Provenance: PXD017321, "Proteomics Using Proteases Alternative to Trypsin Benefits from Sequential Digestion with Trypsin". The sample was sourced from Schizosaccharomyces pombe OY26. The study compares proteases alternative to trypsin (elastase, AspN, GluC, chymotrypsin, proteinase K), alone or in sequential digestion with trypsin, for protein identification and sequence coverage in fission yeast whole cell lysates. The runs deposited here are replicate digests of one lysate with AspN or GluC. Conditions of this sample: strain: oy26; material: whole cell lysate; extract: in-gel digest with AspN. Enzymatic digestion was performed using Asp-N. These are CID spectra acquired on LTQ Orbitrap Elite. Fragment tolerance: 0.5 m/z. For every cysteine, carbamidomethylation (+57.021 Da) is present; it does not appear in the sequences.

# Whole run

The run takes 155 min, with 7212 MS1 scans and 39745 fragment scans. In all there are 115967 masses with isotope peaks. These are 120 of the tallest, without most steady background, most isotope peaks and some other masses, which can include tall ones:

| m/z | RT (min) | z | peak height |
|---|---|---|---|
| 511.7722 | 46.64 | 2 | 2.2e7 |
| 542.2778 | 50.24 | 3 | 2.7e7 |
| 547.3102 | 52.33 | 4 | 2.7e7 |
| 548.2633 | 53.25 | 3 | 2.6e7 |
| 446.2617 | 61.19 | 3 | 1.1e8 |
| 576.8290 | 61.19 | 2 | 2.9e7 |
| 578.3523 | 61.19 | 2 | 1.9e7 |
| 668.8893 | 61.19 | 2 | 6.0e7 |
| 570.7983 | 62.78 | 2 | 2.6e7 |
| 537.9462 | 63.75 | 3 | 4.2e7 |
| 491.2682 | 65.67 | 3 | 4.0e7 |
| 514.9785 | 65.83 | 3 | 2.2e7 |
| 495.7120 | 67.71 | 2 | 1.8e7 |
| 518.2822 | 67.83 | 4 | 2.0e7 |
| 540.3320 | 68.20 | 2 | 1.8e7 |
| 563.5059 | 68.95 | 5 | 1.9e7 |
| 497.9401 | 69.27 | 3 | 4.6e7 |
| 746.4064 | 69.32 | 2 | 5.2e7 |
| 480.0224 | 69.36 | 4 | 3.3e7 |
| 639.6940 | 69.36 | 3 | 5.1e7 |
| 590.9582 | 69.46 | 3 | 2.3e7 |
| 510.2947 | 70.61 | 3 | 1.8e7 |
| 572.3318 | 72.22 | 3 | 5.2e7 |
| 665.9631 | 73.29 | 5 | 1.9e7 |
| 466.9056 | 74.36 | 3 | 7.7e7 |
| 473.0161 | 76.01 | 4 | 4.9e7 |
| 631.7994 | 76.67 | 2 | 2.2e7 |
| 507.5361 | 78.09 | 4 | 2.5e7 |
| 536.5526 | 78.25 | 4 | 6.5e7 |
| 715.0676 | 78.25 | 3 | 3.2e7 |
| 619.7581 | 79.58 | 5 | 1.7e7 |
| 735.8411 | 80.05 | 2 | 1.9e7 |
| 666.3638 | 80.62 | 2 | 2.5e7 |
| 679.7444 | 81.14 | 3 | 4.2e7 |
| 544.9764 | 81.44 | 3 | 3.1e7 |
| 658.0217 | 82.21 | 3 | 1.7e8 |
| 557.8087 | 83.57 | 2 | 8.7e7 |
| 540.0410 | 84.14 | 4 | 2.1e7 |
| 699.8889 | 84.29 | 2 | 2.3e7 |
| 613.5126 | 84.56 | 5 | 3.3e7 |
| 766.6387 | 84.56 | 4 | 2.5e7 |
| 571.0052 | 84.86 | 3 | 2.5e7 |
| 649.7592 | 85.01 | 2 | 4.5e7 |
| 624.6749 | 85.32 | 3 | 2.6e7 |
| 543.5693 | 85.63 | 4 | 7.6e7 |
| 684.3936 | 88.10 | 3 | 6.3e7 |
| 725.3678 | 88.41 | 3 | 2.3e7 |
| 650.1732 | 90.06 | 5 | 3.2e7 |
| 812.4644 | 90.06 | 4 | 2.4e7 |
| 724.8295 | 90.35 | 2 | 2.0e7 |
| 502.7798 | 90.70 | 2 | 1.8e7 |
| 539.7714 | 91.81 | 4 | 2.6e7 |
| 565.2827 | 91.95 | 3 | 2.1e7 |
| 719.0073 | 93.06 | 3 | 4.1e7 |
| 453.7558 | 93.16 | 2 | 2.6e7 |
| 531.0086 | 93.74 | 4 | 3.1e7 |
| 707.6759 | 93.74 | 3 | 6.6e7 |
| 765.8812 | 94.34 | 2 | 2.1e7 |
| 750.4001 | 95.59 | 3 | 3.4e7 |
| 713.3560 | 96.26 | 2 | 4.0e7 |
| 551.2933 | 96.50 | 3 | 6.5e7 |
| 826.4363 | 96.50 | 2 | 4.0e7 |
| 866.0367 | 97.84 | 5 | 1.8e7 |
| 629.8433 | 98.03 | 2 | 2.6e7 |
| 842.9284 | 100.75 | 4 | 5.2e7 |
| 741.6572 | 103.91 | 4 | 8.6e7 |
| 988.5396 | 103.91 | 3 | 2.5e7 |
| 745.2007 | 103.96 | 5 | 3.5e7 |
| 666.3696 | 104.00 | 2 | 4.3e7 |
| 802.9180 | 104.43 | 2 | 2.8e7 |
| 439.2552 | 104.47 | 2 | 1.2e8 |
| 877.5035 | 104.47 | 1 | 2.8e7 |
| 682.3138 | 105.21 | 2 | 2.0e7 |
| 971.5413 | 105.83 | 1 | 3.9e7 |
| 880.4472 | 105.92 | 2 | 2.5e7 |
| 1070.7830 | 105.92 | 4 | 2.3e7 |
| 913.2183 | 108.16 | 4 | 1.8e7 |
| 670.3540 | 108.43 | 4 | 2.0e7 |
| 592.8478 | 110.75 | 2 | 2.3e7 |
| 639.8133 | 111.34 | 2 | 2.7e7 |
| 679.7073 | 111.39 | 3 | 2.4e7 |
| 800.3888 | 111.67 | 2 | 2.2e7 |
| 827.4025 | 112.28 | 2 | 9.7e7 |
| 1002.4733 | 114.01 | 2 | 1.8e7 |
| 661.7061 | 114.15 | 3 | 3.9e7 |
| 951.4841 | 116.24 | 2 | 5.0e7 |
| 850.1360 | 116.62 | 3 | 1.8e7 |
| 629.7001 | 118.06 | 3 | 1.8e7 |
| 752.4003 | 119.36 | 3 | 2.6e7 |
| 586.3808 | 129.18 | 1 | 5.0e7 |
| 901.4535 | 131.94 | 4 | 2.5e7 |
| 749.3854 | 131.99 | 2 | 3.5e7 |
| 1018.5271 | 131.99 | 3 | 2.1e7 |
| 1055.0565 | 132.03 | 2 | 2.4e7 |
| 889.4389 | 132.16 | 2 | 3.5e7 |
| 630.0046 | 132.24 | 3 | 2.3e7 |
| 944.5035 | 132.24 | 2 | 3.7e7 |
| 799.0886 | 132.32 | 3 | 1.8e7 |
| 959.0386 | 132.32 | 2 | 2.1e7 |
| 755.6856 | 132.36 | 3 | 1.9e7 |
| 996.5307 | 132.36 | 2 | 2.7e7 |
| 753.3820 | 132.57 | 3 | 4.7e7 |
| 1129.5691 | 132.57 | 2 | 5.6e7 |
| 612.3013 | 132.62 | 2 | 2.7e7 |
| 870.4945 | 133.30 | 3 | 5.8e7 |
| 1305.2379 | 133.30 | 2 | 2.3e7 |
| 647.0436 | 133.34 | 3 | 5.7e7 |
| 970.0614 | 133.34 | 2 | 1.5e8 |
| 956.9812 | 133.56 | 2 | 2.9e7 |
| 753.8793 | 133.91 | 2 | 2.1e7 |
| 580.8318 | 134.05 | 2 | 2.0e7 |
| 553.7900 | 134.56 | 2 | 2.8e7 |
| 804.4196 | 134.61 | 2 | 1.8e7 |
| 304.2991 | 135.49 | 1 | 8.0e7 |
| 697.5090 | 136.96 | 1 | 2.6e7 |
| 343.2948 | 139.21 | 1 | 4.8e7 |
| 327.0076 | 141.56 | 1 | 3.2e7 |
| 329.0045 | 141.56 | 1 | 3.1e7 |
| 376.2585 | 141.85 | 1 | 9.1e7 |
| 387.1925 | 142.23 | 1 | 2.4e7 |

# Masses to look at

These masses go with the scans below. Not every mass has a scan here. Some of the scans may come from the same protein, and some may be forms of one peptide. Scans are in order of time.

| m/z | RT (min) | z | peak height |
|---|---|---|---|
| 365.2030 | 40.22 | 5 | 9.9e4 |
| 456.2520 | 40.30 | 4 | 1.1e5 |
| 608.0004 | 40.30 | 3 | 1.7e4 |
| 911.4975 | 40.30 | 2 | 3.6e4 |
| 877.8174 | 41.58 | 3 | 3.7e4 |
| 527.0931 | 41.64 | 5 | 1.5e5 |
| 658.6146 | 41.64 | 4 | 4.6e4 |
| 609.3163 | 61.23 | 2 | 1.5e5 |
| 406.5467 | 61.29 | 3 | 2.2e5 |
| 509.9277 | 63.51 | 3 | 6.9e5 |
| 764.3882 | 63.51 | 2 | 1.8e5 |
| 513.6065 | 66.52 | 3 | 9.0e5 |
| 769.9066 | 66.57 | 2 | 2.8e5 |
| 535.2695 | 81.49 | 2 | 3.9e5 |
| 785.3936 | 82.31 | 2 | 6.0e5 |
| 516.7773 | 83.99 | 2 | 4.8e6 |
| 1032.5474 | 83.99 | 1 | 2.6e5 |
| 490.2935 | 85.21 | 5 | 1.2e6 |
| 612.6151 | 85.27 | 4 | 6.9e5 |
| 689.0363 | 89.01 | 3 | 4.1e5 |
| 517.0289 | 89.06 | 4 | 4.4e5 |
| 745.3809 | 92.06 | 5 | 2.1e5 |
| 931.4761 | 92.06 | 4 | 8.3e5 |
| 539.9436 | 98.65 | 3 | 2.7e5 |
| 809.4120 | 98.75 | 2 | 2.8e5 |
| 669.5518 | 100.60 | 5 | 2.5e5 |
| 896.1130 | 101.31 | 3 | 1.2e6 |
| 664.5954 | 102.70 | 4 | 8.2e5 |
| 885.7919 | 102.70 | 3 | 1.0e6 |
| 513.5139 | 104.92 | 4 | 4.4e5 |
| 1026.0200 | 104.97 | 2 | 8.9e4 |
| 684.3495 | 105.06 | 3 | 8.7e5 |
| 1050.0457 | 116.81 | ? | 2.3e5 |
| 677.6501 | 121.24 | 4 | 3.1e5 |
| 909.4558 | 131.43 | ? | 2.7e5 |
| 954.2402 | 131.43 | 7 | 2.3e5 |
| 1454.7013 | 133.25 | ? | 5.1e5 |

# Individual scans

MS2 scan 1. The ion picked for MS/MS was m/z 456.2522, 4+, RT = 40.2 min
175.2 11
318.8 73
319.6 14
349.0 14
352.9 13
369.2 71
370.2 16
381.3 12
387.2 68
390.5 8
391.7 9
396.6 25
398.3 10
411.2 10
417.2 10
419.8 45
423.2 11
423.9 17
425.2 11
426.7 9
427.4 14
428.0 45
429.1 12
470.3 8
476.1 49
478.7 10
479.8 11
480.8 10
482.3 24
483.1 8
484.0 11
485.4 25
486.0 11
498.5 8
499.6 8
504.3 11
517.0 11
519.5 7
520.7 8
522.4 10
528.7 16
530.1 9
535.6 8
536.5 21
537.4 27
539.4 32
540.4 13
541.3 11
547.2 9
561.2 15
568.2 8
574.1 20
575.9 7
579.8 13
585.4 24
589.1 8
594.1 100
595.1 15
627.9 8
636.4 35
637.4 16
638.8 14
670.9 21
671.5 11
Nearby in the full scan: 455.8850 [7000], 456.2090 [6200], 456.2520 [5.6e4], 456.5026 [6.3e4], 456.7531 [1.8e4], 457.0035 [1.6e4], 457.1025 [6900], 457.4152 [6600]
Fragment matches: y1 175.2, y3 369.2, y4 482.3, y5 539.4, y6 636.4, y6++ 318.8, b9++ 537.4, b10++ 594.1, b12++ 670.9, y3 isotope 370.2, y4 isotope 483.1, y5 isotope 540.4, y6 isotope 637.4
What it could be:
  DSCRKANKLIPGIGHR [99%]
Source protein: Probable ATP-citrate synthase subunit 1 (SPBC1703.07, Q9P7W3)

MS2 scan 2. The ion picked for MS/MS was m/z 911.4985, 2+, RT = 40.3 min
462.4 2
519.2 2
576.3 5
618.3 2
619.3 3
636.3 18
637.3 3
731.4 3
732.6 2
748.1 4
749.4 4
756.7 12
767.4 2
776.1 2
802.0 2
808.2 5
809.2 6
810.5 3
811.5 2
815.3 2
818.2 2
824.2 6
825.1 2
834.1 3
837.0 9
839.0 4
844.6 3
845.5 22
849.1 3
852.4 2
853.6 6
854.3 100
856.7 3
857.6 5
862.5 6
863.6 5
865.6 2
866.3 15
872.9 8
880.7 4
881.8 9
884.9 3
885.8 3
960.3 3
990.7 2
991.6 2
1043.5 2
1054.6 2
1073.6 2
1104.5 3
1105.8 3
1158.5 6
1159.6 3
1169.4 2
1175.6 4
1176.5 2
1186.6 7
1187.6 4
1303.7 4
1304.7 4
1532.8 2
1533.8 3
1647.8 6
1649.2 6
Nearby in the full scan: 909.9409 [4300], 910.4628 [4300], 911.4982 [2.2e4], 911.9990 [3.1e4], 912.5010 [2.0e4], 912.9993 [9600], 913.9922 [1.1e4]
Fragment matches: y6 636.3, y7 749.4, y8 862.5, y10 1104.5, y11 1175.6, y12 1303.7, y14++ 810.5, y15++ 854.3, b4 519.2, b8 960.3, b10 1186.6, b15 1647.8, y6-H2O 618.3, y7-H2O 731.4, b7-NH3 815.3, y6 isotope 637.3, y11 isotope 1176.5, b10 isotope 1187.6
What it could be:
  DSCRKANKLIPGIGHR [99%]
Source protein: Probable ATP-citrate synthase subunit 1 (SPBC1703.07, Q9P7W3)

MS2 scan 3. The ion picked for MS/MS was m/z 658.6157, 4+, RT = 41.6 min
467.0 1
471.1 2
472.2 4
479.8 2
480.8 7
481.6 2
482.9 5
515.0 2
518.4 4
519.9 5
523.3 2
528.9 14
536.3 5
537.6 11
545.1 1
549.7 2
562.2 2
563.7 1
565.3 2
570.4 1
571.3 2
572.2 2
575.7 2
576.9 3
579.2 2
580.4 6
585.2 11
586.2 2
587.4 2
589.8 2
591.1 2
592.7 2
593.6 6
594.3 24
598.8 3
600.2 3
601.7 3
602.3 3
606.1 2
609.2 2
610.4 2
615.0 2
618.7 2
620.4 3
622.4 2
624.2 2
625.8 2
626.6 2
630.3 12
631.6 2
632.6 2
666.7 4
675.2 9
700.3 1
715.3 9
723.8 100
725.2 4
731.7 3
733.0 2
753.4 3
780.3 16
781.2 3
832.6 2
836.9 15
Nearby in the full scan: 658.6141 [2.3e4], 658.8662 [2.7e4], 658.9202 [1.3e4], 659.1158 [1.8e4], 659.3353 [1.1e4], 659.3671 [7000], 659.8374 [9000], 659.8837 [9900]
Against scan 1, the neutral mass is about 809.45 Da heavier. Shared peaks include scan 1's b9++ and b10++. Moved by the same mass, divided by the ion's charge: that scan's y6++ to 723.8 (y13++ here).
Fragment matches: y6 715.3, y12++ 675.2, y13++ 723.8, y14++ 780.3, y15++ 836.9, b9++ 537.6, b10++ 594.3, b5-NH3 630.3
What it could be:
  DSCRKANKLIPGIGHRIKSRNNP [90%]
Source protein: Probable ATP-citrate synthase subunit 1 (SPBC1703.07, Q9P7W3)

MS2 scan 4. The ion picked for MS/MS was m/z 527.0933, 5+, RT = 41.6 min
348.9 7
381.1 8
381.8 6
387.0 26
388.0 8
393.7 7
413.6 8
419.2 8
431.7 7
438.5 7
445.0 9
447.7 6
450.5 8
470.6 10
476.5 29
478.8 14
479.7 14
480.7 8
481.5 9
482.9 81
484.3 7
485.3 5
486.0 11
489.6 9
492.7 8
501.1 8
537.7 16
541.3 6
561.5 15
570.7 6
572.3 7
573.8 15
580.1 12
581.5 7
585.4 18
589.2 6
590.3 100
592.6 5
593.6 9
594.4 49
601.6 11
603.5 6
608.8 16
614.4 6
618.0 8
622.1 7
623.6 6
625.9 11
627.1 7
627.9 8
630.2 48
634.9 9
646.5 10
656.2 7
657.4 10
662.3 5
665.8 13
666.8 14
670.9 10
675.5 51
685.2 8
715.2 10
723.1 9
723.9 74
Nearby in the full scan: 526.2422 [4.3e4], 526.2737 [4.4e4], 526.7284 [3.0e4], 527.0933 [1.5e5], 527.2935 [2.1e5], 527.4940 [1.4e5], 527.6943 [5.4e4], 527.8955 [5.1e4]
Fragment matches: y11++ 646.5, y13++ 723.9, y13+++ 482.9, b12++ 670.9, b5-NH3 630.2
What it could be:
  DSCRKANKLIPGIGHRIKSRNNP [99%]
Source protein: Probable ATP-citrate synthase subunit 1 (SPBC1703.07, Q9P7W3)

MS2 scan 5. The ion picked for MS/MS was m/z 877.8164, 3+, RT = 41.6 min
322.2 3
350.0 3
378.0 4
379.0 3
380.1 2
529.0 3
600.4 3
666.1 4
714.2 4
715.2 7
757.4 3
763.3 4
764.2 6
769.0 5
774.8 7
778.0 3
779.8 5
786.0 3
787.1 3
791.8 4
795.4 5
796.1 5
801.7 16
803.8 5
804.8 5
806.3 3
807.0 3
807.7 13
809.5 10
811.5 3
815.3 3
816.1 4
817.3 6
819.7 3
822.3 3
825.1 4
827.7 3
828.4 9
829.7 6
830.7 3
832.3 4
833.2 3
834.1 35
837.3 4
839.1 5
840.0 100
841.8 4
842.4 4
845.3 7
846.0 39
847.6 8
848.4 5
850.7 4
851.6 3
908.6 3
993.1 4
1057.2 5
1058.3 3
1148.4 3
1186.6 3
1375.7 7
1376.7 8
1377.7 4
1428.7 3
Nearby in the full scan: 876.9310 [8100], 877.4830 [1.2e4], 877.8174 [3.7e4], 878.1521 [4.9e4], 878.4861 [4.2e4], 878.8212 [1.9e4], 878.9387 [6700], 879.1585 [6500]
Fragment matches: y7 828.4, y18++ 993.1, y19++ 1057.2, b7 832.3, b10 1186.6, b21+++ 801.7
What it could be:
  DSCRKANKLIPGIGHRIKSRNNP [90%]
Source protein: Probable ATP-citrate synthase subunit 1 (SPBC1703.07, Q9P7W3)

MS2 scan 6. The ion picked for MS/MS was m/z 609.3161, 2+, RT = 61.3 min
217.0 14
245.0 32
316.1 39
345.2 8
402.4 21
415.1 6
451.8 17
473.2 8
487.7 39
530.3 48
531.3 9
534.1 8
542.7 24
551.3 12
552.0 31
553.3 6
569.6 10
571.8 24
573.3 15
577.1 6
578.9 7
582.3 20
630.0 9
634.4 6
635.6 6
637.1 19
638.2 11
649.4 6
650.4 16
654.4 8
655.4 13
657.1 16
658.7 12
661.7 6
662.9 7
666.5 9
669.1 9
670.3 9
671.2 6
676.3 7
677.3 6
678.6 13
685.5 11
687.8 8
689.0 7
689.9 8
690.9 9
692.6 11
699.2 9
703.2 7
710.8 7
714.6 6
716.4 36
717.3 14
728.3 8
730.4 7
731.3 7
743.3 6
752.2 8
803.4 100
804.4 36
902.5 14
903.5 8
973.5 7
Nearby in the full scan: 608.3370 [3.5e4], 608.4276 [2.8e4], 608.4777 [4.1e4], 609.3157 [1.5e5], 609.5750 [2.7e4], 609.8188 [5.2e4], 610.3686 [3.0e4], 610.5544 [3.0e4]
Fragment matches: y3 345.2, y4 473.2, y5 530.3, y6 716.4, y7 803.4, y7++ 402.4, y8 902.5, y8++ 451.8, y9 973.5, y9++ 487.7, y10++ 552.0, b2 245.0, b3 316.1, b4 415.1, b10++ 571.8, b6-H2O 670.3, a2 217.0, y5 isotope 531.3, y6 isotope 717.3, y7 isotope 804.4, y8 isotope 903.5
What it could be:
  DEAVSWGKIRG [99%]
Source protein: Probable deoxyhypusine synthase (SPBC1271.04c, O94337)

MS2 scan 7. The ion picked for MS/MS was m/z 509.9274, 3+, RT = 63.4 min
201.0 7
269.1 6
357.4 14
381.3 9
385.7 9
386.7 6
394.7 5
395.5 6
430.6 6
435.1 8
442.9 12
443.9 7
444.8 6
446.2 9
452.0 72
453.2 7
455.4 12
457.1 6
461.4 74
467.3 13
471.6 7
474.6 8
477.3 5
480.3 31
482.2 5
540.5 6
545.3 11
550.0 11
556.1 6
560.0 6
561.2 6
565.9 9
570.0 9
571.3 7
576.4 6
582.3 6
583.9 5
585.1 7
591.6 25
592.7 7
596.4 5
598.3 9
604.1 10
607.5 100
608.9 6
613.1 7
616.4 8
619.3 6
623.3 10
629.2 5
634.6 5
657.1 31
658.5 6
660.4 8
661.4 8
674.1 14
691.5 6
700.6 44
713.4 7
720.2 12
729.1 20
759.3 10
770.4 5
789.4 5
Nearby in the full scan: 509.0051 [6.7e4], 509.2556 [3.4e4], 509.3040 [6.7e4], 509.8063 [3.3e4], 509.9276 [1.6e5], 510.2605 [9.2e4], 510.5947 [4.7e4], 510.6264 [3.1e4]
Fragment matches: y3 381.3, y5 623.3, y9++ 550.0, y10++ 607.5, y11++ 657.1, y12++ 700.6, y12+++ 467.3, y13++ 729.1
What it could be:
  AGSVDKPSYELFSK [99%]
Source protein: Probable ATP-citrate synthase subunit 1 (SPBC1703.07, Q9P7W3)

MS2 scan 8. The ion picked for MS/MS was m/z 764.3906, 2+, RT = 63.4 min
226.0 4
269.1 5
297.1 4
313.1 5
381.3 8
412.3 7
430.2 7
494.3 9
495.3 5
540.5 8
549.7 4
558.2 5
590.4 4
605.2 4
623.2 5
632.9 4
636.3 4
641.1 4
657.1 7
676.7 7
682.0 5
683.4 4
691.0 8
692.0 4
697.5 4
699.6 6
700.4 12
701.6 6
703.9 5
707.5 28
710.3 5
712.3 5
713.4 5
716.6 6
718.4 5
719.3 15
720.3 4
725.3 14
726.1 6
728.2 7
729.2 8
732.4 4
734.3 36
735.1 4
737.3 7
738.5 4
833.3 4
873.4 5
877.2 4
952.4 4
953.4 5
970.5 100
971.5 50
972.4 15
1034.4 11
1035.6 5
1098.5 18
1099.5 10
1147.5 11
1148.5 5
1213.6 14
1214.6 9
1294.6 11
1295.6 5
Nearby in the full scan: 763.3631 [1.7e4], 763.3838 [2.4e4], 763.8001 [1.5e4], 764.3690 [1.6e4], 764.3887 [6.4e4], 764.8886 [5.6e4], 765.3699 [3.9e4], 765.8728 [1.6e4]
Same neutral mass as scan 7, at another charge and at about the same time. Shared peaks include that scan's y3, y5, y12++ and y13++.
Fragment matches: y3 381.3, y4 494.3, y5 623.2, y7 873.4, y8 970.5, y9 1098.5, y10 1213.6, y12++ 700.4, y13++ 729.2, b5 430.2, b6 558.2, b10 1034.4, b11 1147.5, b12 1294.6, y5-H2O 605.2, y8-H2O 952.4, y8-NH3 953.4, b4-H2O 297.1, b8-NH3 725.3, b8-NH3 isotope 726.1, y8 isotope 971.5, b10 isotope 1035.6, y9 isotope 1099.5, b11 isotope 1148.5, y10 isotope 1214.6
What it could be:
  AGSVDKPSYELFSK [99%]
Source protein: Probable ATP-citrate synthase subunit 1 (SPBC1703.07, Q9P7W3)

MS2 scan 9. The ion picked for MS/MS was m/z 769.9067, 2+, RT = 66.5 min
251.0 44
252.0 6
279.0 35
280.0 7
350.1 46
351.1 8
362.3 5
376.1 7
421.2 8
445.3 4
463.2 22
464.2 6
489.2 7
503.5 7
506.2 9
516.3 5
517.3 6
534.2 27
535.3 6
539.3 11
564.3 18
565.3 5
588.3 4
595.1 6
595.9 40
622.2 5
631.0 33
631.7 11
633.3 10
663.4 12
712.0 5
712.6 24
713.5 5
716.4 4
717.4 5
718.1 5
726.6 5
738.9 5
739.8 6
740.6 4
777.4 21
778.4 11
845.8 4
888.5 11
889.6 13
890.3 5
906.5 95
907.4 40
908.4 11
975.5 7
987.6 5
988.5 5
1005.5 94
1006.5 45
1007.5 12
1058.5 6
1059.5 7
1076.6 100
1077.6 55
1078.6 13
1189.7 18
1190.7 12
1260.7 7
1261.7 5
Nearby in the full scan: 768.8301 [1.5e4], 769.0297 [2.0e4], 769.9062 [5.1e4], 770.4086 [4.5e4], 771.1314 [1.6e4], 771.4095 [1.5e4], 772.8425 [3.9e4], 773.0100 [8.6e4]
Fragment matches: y3 362.3, y5 564.3, y6 663.4, y7 777.4, y8 906.5, y9 1005.5, y9++ 503.5, y10 1076.6, y11 1189.7, y12 1260.7, y12++ 631.0, y13++ 712.6, b2 279.0, b3 350.1, b5 534.2, b6 633.3, b9 975.5, y8-H2O 888.5, y8-NH3 889.6, y9-H2O 987.6, y9-NH3 988.5, b5-H2O 516.3, a2 251.0, a5 506.2, b4 or y4 463.2, b3 isotope 351.1, b5 isotope 535.3, y5 isotope 565.3, y7 isotope 778.4, y8 isotope 907.4, y9 isotope 1006.5, y10 isotope 1077.6, y11 isotope 1190.7, y12 isotope 1261.7
What it could be:
  DYALAVENVTTSKK [99%]
Source protein: Probable ATP-citrate synthase subunit 1 (SPBC1703.07, Q9P7W3)

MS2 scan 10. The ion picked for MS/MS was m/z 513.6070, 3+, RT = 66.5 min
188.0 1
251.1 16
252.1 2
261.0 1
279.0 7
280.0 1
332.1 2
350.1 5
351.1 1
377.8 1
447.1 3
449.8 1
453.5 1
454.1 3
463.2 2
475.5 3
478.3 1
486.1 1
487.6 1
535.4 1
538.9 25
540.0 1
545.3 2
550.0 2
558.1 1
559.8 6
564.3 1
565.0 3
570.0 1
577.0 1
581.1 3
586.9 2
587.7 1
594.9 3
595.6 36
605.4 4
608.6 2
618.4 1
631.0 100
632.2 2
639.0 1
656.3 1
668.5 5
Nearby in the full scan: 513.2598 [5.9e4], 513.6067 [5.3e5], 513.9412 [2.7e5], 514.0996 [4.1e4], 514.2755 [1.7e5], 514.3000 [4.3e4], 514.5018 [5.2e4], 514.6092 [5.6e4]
Same neutral mass as scan 9, in a different charge state and at about the same time. The peaks in common include scan 9's b2, b3 and y12++.
Fragment matches: y11++ 595.6, y12++ 631.0, y13+++ 475.5, b2 279.0, b3 350.1, a2 251.1, y10++ or b10++ 538.9, b3 isotope 351.1
What it could be:
  DYALAVENVTTSKK [90%]
Source protein: Probable ATP-citrate synthase subunit 1 (SPBC1703.07, Q9P7W3)

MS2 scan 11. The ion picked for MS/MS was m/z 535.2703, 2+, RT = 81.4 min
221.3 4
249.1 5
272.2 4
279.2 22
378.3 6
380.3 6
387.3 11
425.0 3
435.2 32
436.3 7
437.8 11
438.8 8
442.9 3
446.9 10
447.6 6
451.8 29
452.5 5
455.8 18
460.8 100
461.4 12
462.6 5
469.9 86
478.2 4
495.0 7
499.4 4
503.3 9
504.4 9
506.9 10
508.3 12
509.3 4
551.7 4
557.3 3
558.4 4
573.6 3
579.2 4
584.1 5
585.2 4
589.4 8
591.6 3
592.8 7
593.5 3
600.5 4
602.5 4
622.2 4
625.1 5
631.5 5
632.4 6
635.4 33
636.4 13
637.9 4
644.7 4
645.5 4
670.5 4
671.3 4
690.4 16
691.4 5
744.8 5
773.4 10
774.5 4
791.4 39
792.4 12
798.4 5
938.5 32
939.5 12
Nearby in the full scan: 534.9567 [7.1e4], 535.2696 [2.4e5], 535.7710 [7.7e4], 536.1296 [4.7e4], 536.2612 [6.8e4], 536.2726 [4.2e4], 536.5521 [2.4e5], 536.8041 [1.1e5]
Fragment matches: y2 279.2, y3 380.3, y6 635.4, y7 798.4, b2 272.2, b3 435.2, b5 589.4, b6 690.4, b7 791.4, b8 938.5, b8++ 469.9, b7-H2O 773.4, b3 isotope 436.3, y6 isotope 636.4, b6 isotope 691.4, b7-H2O isotope 774.5, b7 isotope 792.4, b8 isotope 939.5
What it could be:
  DRYPGTTFI [99%]
Source protein: Probable ATP-citrate synthase subunit 1 (SPBC1703.07, Q9P7W3)

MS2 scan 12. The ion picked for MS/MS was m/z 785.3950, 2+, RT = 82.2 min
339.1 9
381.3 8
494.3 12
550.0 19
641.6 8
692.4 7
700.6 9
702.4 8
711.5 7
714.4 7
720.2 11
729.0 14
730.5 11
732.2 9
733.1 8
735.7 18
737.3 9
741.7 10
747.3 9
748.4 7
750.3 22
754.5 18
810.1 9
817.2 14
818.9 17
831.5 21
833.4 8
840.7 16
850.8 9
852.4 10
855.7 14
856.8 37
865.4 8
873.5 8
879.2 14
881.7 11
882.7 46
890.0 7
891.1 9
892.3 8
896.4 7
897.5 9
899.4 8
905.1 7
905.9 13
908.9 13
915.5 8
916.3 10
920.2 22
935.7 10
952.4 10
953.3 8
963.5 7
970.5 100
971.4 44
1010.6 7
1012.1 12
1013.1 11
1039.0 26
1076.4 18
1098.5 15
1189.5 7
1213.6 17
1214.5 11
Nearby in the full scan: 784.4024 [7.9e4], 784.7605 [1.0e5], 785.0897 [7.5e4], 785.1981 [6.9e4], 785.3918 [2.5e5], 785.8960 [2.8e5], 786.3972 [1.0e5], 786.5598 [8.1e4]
Relative to scan 8, the neutral mass is about 42.01 Da heavier. The peaks in common include scan 8's y3, y4, y7, y8, y9, y10, y12++ and y13++. Moved by the same mass: that scan's b10 to 1076.4, b11 to 1189.5.
Fragment matches: y3 381.3, y4 494.3, y7 873.5, y8 970.5, y9 1098.5, y9++ 550.0, y10 1213.6, y12++ 700.6, y13++ 729.0, b10 1076.4, b11 1189.5, y8-H2O 952.4, b4-H2O 339.1, y8-H2O isotope 953.3, y8 isotope 971.4, y10 isotope 1214.5
What it could be:
  [Acetyl]-AGSVDKPSYELFSK [99%]
Source protein: Probable ATP-citrate synthase subunit 1 (SPBC1703.07, Q9P7W3)

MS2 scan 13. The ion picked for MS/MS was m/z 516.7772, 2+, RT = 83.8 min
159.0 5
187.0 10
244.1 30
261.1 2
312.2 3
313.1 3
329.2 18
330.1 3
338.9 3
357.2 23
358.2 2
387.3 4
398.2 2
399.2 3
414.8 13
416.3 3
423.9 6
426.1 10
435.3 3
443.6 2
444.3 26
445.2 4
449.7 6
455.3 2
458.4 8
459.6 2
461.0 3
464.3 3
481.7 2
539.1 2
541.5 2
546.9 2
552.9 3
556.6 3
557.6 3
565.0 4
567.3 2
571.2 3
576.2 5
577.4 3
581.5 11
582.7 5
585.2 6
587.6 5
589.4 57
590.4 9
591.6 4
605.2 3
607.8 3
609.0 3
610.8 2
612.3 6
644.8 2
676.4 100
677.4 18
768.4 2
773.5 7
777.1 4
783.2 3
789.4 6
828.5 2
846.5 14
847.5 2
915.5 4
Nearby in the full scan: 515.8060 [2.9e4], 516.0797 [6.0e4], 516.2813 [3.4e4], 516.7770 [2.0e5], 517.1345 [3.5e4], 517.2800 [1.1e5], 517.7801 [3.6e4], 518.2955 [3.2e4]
Fragment matches: y5 589.4, y6 676.4, y7 789.4, y8 846.5, b2 187.0, b3 244.1, b4 357.2, b5 444.3, b8 768.4, b9 915.5, y8-H2O 828.5, y8-H2O++ 414.8, b5-H2O 426.1, a2 159.0, a4 329.2, b4 isotope 358.2, b5 isotope 445.2, y5 isotope 590.4, y6 isotope 677.4, y8 isotope 847.5
What it could be:
  DAGLSPRAFV [99%]
Source protein: Probable ATP-citrate synthase subunit 1 (SPBC1703.07, Q9P7W3)

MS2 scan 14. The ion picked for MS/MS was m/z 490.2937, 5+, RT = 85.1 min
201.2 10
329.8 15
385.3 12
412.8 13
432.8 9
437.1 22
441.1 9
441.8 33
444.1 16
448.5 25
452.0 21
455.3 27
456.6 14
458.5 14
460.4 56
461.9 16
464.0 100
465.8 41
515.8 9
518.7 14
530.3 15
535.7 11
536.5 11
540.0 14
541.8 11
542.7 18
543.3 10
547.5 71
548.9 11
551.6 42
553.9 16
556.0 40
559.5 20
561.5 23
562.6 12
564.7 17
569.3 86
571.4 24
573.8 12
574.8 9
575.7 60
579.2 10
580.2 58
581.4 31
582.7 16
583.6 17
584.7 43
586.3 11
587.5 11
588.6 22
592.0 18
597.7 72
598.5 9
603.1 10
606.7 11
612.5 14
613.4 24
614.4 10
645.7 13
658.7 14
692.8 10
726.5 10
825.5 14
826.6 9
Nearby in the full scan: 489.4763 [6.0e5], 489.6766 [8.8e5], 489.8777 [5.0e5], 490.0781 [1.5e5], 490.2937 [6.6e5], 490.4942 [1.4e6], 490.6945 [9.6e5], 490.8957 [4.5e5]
Fragment matches: y5 561.5, y8++ 460.4, y10++ 588.6, b3 385.3, b5 613.4, b6 726.5, b7 825.5, b10++ 587.5, b15+++ 597.7, a2 201.2, y5 isotope 562.6, b5 isotope 614.4, b7 isotope 826.6
What it could be:
  DLRVELVKGYVKKNFPSTKLL [99%]
Source protein: Probable ATP-citrate synthase subunit 1 (SPBC1703.07, Q9P7W3)

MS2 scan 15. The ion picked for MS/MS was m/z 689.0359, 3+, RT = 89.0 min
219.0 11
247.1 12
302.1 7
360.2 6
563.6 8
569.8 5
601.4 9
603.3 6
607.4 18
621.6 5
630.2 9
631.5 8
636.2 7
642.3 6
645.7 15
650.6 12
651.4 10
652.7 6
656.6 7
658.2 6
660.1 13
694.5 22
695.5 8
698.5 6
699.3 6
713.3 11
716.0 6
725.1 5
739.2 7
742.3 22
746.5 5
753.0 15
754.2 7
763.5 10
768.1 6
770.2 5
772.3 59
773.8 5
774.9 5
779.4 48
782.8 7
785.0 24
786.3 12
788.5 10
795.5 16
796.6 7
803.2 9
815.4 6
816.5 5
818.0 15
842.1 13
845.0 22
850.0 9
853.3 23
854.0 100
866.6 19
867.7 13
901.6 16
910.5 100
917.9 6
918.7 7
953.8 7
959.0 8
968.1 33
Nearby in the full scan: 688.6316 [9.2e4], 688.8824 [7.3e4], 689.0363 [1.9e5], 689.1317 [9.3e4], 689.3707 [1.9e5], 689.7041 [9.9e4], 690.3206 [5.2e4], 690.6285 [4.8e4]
Fragment matches: y6 694.5, y7 795.5, y8 866.6, y11++ 630.2, y12++ 698.5, y13++ 772.3, y14++ 854.0, y15++ 910.5, b2 247.1, b3 360.2, b15++ 917.9, a2 219.0, a6 779.4, y6 isotope 695.5, y7 isotope 796.6, y8 isotope 867.7
What it could be:
  DMLYFHTYKATPRPLVL [99%]
Source protein: Probable deoxyhypusine synthase (SPBC1271.04c, O94337)

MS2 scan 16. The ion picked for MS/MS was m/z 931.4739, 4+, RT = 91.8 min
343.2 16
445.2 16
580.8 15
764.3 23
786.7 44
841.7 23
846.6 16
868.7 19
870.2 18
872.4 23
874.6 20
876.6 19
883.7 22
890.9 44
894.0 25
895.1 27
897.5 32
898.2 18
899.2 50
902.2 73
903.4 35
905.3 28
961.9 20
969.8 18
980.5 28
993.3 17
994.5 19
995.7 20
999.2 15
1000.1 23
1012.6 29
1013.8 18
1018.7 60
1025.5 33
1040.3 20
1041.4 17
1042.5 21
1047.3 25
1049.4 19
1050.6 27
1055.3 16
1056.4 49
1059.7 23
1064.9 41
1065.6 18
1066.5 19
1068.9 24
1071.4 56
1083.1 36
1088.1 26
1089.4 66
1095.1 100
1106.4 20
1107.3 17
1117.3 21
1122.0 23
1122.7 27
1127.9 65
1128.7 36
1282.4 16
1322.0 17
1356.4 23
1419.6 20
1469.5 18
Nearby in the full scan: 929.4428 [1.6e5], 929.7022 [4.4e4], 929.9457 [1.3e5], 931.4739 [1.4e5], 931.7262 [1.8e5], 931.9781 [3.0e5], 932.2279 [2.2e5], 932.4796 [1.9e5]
Fragment matches: y4 445.2, y8 899.2, y9 1012.6, y17++ 902.2, y25++ 1282.4, y32+++ 1127.9, b3 343.2, b10++ 580.8, b15++ 786.7, b19++ 1025.5, b20++ 1068.9, b26++ 1356.4, b32+++ 1122.7, y9-H2O 994.5, b20-H2O++ 1059.7, y9 isotope 1013.8
What it could be:
  DNIVASKLYRPGSVAYVSKSGGMSNELNNIISHTT [90%]
Source protein: Probable ATP-citrate synthase subunit 1 (SPBC1703.07, Q9P7W3)

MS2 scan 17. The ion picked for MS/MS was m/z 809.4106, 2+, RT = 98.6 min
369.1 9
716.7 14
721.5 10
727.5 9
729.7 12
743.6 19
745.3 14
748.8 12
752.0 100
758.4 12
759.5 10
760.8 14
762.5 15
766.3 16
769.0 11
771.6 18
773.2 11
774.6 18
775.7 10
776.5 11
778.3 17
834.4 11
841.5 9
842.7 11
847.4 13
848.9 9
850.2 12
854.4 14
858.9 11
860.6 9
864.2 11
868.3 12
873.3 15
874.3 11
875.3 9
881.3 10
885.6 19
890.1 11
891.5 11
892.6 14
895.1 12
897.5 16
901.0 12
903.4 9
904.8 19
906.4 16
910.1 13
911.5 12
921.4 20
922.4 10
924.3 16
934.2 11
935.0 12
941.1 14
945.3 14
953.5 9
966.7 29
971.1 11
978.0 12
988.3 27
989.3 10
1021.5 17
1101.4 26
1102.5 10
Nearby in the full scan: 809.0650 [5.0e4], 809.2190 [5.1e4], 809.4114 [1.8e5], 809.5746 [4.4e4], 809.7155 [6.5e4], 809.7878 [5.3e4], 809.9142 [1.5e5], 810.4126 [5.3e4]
Fragment matches: y5 762.5, y6 891.5, y12++ 752.0, b7 727.5, b4-H2O 369.1
What it could be:
  DAVTIINEMRNWR [90%]
Source protein: Probable deoxyhypusine synthase (SPBC1271.04c, O94337)

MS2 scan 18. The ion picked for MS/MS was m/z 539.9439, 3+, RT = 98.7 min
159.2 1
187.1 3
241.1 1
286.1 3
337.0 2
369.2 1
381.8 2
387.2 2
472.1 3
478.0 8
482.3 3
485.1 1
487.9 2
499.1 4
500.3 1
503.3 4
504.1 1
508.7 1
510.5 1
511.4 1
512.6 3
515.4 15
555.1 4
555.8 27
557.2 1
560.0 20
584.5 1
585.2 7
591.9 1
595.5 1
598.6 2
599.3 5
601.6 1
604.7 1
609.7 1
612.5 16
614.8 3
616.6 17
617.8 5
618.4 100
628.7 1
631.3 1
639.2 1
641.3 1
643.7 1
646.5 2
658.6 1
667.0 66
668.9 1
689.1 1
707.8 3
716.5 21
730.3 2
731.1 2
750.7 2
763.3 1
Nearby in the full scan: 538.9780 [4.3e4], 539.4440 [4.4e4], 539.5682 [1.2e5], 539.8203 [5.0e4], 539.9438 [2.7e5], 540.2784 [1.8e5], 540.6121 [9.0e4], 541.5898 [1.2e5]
Fragment matches: y7++ 503.3, y8++ 560.0, y9++ 616.6, y10++ 667.0, y11++ 716.5, b2 187.1, b3 286.1, b5-H2O 482.3
What it could be:
  DAVTIINEMRNWR [99%]
Source protein: Probable deoxyhypusine synthase (SPBC1271.04c, O94337)

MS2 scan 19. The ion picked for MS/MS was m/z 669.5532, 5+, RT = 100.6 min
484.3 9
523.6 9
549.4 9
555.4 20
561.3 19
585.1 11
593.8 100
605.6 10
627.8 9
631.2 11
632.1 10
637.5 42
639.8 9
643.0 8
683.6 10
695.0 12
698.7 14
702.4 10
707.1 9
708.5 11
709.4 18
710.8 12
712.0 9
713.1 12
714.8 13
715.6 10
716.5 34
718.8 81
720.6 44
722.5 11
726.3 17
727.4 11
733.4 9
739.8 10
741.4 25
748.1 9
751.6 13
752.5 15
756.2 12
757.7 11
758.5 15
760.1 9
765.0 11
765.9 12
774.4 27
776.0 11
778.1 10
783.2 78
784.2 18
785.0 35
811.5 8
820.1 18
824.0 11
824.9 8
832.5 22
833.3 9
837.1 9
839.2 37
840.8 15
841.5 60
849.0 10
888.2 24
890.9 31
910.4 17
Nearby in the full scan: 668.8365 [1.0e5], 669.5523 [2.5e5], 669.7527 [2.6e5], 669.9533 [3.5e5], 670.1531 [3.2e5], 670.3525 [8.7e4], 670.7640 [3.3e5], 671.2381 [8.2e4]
Fragment matches: y4 484.3, b17++ 890.9
What it could be:
  DERKKAGGPGITVEELVESYGKIGFQATNLH [90%]
Source protein: Probable deoxyhypusine synthase (SPBC1271.04c, O94337)

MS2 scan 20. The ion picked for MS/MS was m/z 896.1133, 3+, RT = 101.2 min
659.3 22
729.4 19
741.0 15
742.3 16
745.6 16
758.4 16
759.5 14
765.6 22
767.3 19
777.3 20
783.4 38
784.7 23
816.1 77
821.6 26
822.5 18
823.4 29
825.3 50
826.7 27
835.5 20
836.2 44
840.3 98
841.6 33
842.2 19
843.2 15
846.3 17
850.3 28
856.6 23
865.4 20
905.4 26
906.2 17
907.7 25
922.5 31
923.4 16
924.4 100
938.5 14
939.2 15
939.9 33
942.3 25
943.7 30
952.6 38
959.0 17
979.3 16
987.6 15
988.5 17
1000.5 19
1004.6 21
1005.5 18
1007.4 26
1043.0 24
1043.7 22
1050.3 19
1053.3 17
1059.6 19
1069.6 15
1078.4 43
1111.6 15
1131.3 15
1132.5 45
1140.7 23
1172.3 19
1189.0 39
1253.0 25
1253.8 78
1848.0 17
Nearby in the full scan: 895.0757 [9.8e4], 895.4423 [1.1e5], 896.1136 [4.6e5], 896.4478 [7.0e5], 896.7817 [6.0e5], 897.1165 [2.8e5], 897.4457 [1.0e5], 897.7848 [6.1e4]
Fragment matches: y6 783.4, y7 840.3, y13++ 742.3, y19++ 1043.0, y20++ 1078.4, b8 777.3, b9 905.4, b13++ 659.3, b16++ 825.3, b18++ 924.4, b19++ 952.6, b22++ 1132.5, b23++ 1189.0, b24++ 1253.0, b24+++ 836.2, y7-NH3 823.4, y8-NH3 922.5, b16-H2O++ 816.1, b17-H2O++ 865.4, b19-H2O++ 943.7, b9 isotope 906.2, y8-NH3 isotope 923.4
What it could be:
  DAVFVASSKPSDLTTEVVGPDFNKY [99%]
Source protein: Probable deoxyhypusine synthase (SPBC1271.04c, O94337)

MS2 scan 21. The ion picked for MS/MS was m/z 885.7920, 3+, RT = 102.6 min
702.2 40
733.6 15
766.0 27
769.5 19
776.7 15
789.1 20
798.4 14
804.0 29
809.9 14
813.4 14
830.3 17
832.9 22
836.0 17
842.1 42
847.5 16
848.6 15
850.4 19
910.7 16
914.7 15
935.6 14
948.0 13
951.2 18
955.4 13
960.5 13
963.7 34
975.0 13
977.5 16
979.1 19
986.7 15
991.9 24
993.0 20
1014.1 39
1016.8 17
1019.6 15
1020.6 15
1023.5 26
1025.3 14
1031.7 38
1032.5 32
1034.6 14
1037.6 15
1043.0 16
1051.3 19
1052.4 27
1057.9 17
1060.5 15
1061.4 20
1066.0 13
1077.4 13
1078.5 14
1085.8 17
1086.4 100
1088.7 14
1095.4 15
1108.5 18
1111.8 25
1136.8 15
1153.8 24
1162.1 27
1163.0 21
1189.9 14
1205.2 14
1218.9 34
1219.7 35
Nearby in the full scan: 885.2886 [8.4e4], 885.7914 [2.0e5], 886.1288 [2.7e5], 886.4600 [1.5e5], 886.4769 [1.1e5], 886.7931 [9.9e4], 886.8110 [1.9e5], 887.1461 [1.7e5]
Fragment matches: y18++ 1025.3, b8 977.5, b9 1034.6, b12++ 702.2, b13++ 766.0, b17++ 975.0, b18++ 1031.7, b19++ 1111.8, b20++ 1162.1, b21++ 1218.9, b22+++ 842.1
What it could be:
  DYAWAKELGLVRKPSSFICTISN [99%]
Source protein: Probable ATP-citrate synthase subunit 1 (SPBC1703.07, Q9P7W3)

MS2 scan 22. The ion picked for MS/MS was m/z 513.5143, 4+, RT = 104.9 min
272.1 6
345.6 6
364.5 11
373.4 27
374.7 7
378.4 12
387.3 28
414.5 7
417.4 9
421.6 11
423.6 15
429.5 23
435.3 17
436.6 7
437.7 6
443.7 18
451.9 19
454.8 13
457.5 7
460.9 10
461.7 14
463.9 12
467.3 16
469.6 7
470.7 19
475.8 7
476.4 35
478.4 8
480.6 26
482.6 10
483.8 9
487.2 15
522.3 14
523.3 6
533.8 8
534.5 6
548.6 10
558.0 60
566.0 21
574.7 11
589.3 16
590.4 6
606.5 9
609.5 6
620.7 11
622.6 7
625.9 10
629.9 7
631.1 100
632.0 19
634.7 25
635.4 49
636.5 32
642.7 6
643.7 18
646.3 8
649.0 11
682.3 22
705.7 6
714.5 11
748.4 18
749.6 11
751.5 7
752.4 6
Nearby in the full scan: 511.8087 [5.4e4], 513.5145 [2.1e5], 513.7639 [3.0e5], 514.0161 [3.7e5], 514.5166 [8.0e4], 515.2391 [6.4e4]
Fragment matches: y4 522.3, y5 635.4, y6 748.4, y10++ 631.1, b2 272.1, b5 589.3, y4 isotope 523.3, b5 isotope 590.4
What it could be:
  DRYPGTTFIDHLIRFEA [99%]
Source protein: Probable ATP-citrate synthase subunit 1 (SPBC1703.07, Q9P7W3)

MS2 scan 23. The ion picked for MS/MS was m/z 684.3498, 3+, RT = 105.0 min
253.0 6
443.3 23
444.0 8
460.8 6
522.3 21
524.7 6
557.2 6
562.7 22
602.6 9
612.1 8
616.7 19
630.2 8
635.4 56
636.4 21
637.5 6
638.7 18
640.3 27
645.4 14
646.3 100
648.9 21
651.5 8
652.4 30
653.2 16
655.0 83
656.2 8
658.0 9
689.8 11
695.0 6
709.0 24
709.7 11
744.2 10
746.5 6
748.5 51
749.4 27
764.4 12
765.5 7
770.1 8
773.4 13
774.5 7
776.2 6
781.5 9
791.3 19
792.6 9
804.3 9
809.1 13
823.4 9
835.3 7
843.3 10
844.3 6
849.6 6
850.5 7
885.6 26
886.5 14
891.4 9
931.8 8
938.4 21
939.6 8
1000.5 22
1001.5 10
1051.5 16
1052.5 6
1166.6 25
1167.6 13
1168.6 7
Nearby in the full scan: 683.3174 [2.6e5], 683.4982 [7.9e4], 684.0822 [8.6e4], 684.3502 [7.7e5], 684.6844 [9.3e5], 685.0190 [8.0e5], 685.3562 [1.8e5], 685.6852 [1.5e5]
The same neutral mass as scan 22, in a different charge state and at about the same time. Recurring here: scan 22's y4, y5 and y6.
Fragment matches: y4 522.3, y5 635.4, y6 748.5, y7 885.6, y7++ 443.3, y8 1000.5, y9++ 557.2, y14++ 809.1, y16+++ 646.3, b7 791.3, b8 938.4, b9 1051.5, b10 1166.6, b11++ 652.4, b12++ 709.0, b16+++ 655.0, b7-H2O 773.4, b8-H2O++ 460.8, y5 isotope 636.4, y6 isotope 749.4, y7 isotope 886.5, b8 isotope 939.6, y8 isotope 1001.5, b9 isotope 1052.5, b10 isotope 1167.6
What it could be:
  DRYPGTTFIDHLIRFEA [99%]
Source protein: Probable ATP-citrate synthase subunit 1 (SPBC1703.07, Q9P7W3)

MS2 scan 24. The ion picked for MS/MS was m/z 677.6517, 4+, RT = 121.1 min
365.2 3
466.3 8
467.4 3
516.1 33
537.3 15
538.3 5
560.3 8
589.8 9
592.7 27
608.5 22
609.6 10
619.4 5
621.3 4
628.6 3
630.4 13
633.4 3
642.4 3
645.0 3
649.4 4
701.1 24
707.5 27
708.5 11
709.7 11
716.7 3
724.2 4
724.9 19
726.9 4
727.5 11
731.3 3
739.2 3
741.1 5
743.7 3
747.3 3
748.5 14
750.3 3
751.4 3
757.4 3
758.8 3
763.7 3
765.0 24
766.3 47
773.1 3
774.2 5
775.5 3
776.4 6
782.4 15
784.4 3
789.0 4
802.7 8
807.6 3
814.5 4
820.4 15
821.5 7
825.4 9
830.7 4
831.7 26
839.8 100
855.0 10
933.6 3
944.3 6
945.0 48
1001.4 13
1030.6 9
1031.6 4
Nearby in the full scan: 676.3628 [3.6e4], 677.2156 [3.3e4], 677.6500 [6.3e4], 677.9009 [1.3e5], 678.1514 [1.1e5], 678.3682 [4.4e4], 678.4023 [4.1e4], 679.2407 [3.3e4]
Fragment matches: y3 365.2, y4 466.3, y5 537.3, y6 608.5, y7 707.5, y8 820.4, y9 933.6, y10 1030.6, y10++ 516.1, b13++ 709.7, b14++ 766.3, b15++ 839.8, b16+++ 592.7, b17++ 945.0, b18++ 1001.4, y5 isotope 538.3, y6 isotope 609.6, y7 isotope 708.5, y8 isotope 821.5, y10 isotope 1031.6
What it could be:
  DAKKVKVYGEVSLLFPLIVAATFAK [99%]
Source protein: Probable deoxyhypusine synthase (SPBC1271.04c, O94337)

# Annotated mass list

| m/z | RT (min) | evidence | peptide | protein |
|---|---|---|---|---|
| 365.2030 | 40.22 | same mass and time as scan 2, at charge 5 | DSCRKANKLIPGIGHR | SPBC1703.07 |
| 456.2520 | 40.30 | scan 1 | DSCRKANKLIPGIGHR | SPBC1703.07 |
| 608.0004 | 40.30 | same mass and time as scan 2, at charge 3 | DSCRKANKLIPGIGHR | SPBC1703.07 |
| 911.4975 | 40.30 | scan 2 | DSCRKANKLIPGIGHR | SPBC1703.07 |
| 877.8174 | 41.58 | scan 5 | DSCRKANKLIPGIGHRIKSRNNP | SPBC1703.07 |
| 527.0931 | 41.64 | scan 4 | DSCRKANKLIPGIGHRIKSRNNP | SPBC1703.07 |
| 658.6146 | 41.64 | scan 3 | DSCRKANKLIPGIGHRIKSRNNP | SPBC1703.07 |
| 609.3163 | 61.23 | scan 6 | DEAVSWGKIRG | SPBC1271.04c |
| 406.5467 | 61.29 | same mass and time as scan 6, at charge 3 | DEAVSWGKIRG | SPBC1271.04c |
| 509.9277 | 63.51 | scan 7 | AGSVDKPSYELFSK | SPBC1703.07 |
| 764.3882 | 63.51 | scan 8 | AGSVDKPSYELFSK | SPBC1703.07 |
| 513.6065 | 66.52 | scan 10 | DYALAVENVTTSKK | SPBC1703.07 |
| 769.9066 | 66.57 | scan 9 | DYALAVENVTTSKK | SPBC1703.07 |
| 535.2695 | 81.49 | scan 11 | DRYPGTTFI | SPBC1703.07 |
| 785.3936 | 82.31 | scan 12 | [Acetyl]-AGSVDKPSYELFSK | SPBC1703.07 |
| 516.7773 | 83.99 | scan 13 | DAGLSPRAFV | SPBC1703.07 |
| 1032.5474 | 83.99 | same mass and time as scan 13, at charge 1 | DAGLSPRAFV | SPBC1703.07 |
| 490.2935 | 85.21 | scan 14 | DLRVELVKGYVKKNFPSTKLL | SPBC1703.07 |
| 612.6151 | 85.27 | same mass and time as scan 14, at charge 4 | DLRVELVKGYVKKNFPSTKLL | SPBC1703.07 |
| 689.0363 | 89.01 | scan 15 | DMLYFHTYKATPRPLVL | SPBC1271.04c |
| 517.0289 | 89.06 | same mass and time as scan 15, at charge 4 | DMLYFHTYKATPRPLVL | SPBC1271.04c |
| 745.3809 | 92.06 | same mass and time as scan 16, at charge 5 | DNIVASKLYRPGSVAYVSKSGGMSNELNNIISHTT | SPBC1703.07 |
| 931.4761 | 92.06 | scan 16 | DNIVASKLYRPGSVAYVSKSGGMSNELNNIISHTT | SPBC1703.07 |
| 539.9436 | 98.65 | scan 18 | DAVTIINEMRNWR | SPBC1271.04c |
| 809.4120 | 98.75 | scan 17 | DAVTIINEMRNWR | SPBC1271.04c |
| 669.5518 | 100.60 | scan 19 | DERKKAGGPGITVEELVESYGKIGFQATNLH | SPBC1271.04c |
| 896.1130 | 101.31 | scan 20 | DAVFVASSKPSDLTTEVVGPDFNKY | SPBC1271.04c |
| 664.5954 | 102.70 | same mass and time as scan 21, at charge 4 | DYAWAKELGLVRKPSSFICTISN | SPBC1703.07 |
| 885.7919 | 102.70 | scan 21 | DYAWAKELGLVRKPSSFICTISN | SPBC1703.07 |
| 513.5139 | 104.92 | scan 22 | DRYPGTTFIDHLIRFEA | SPBC1703.07 |
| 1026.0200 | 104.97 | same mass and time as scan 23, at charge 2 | DRYPGTTFIDHLIRFEA | SPBC1703.07 |
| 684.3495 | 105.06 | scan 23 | DRYPGTTFIDHLIRFEA | SPBC1703.07 |
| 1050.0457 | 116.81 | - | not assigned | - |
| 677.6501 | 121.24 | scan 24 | DAKKVKVYGEVSLLFPLIVAATFAK | SPBC1271.04c |
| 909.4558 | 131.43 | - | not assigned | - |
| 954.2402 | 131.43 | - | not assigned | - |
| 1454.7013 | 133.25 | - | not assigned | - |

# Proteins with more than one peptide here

- Scans 1, 2, 3, 4, 5, 7, 8, 9, 10, 11, 12, 13, 14, 16, 21, 22 and 23: 10 peptides of Probable ATP-citrate synthase subunit 1 (SPBC1703.07, Q9P7W3). These scans cover residues 2-15, 164-198, 210-226, 344-366 and 471-538 of its 615 residues.
- Scans 6, 15, 17, 18, 19, 20 and 24: 6 peptides of Probable deoxyhypusine synthase (SPBC1271.04c, O94337). These scans cover residues 8-76, 234-250 and 315-350 of its 350 residues.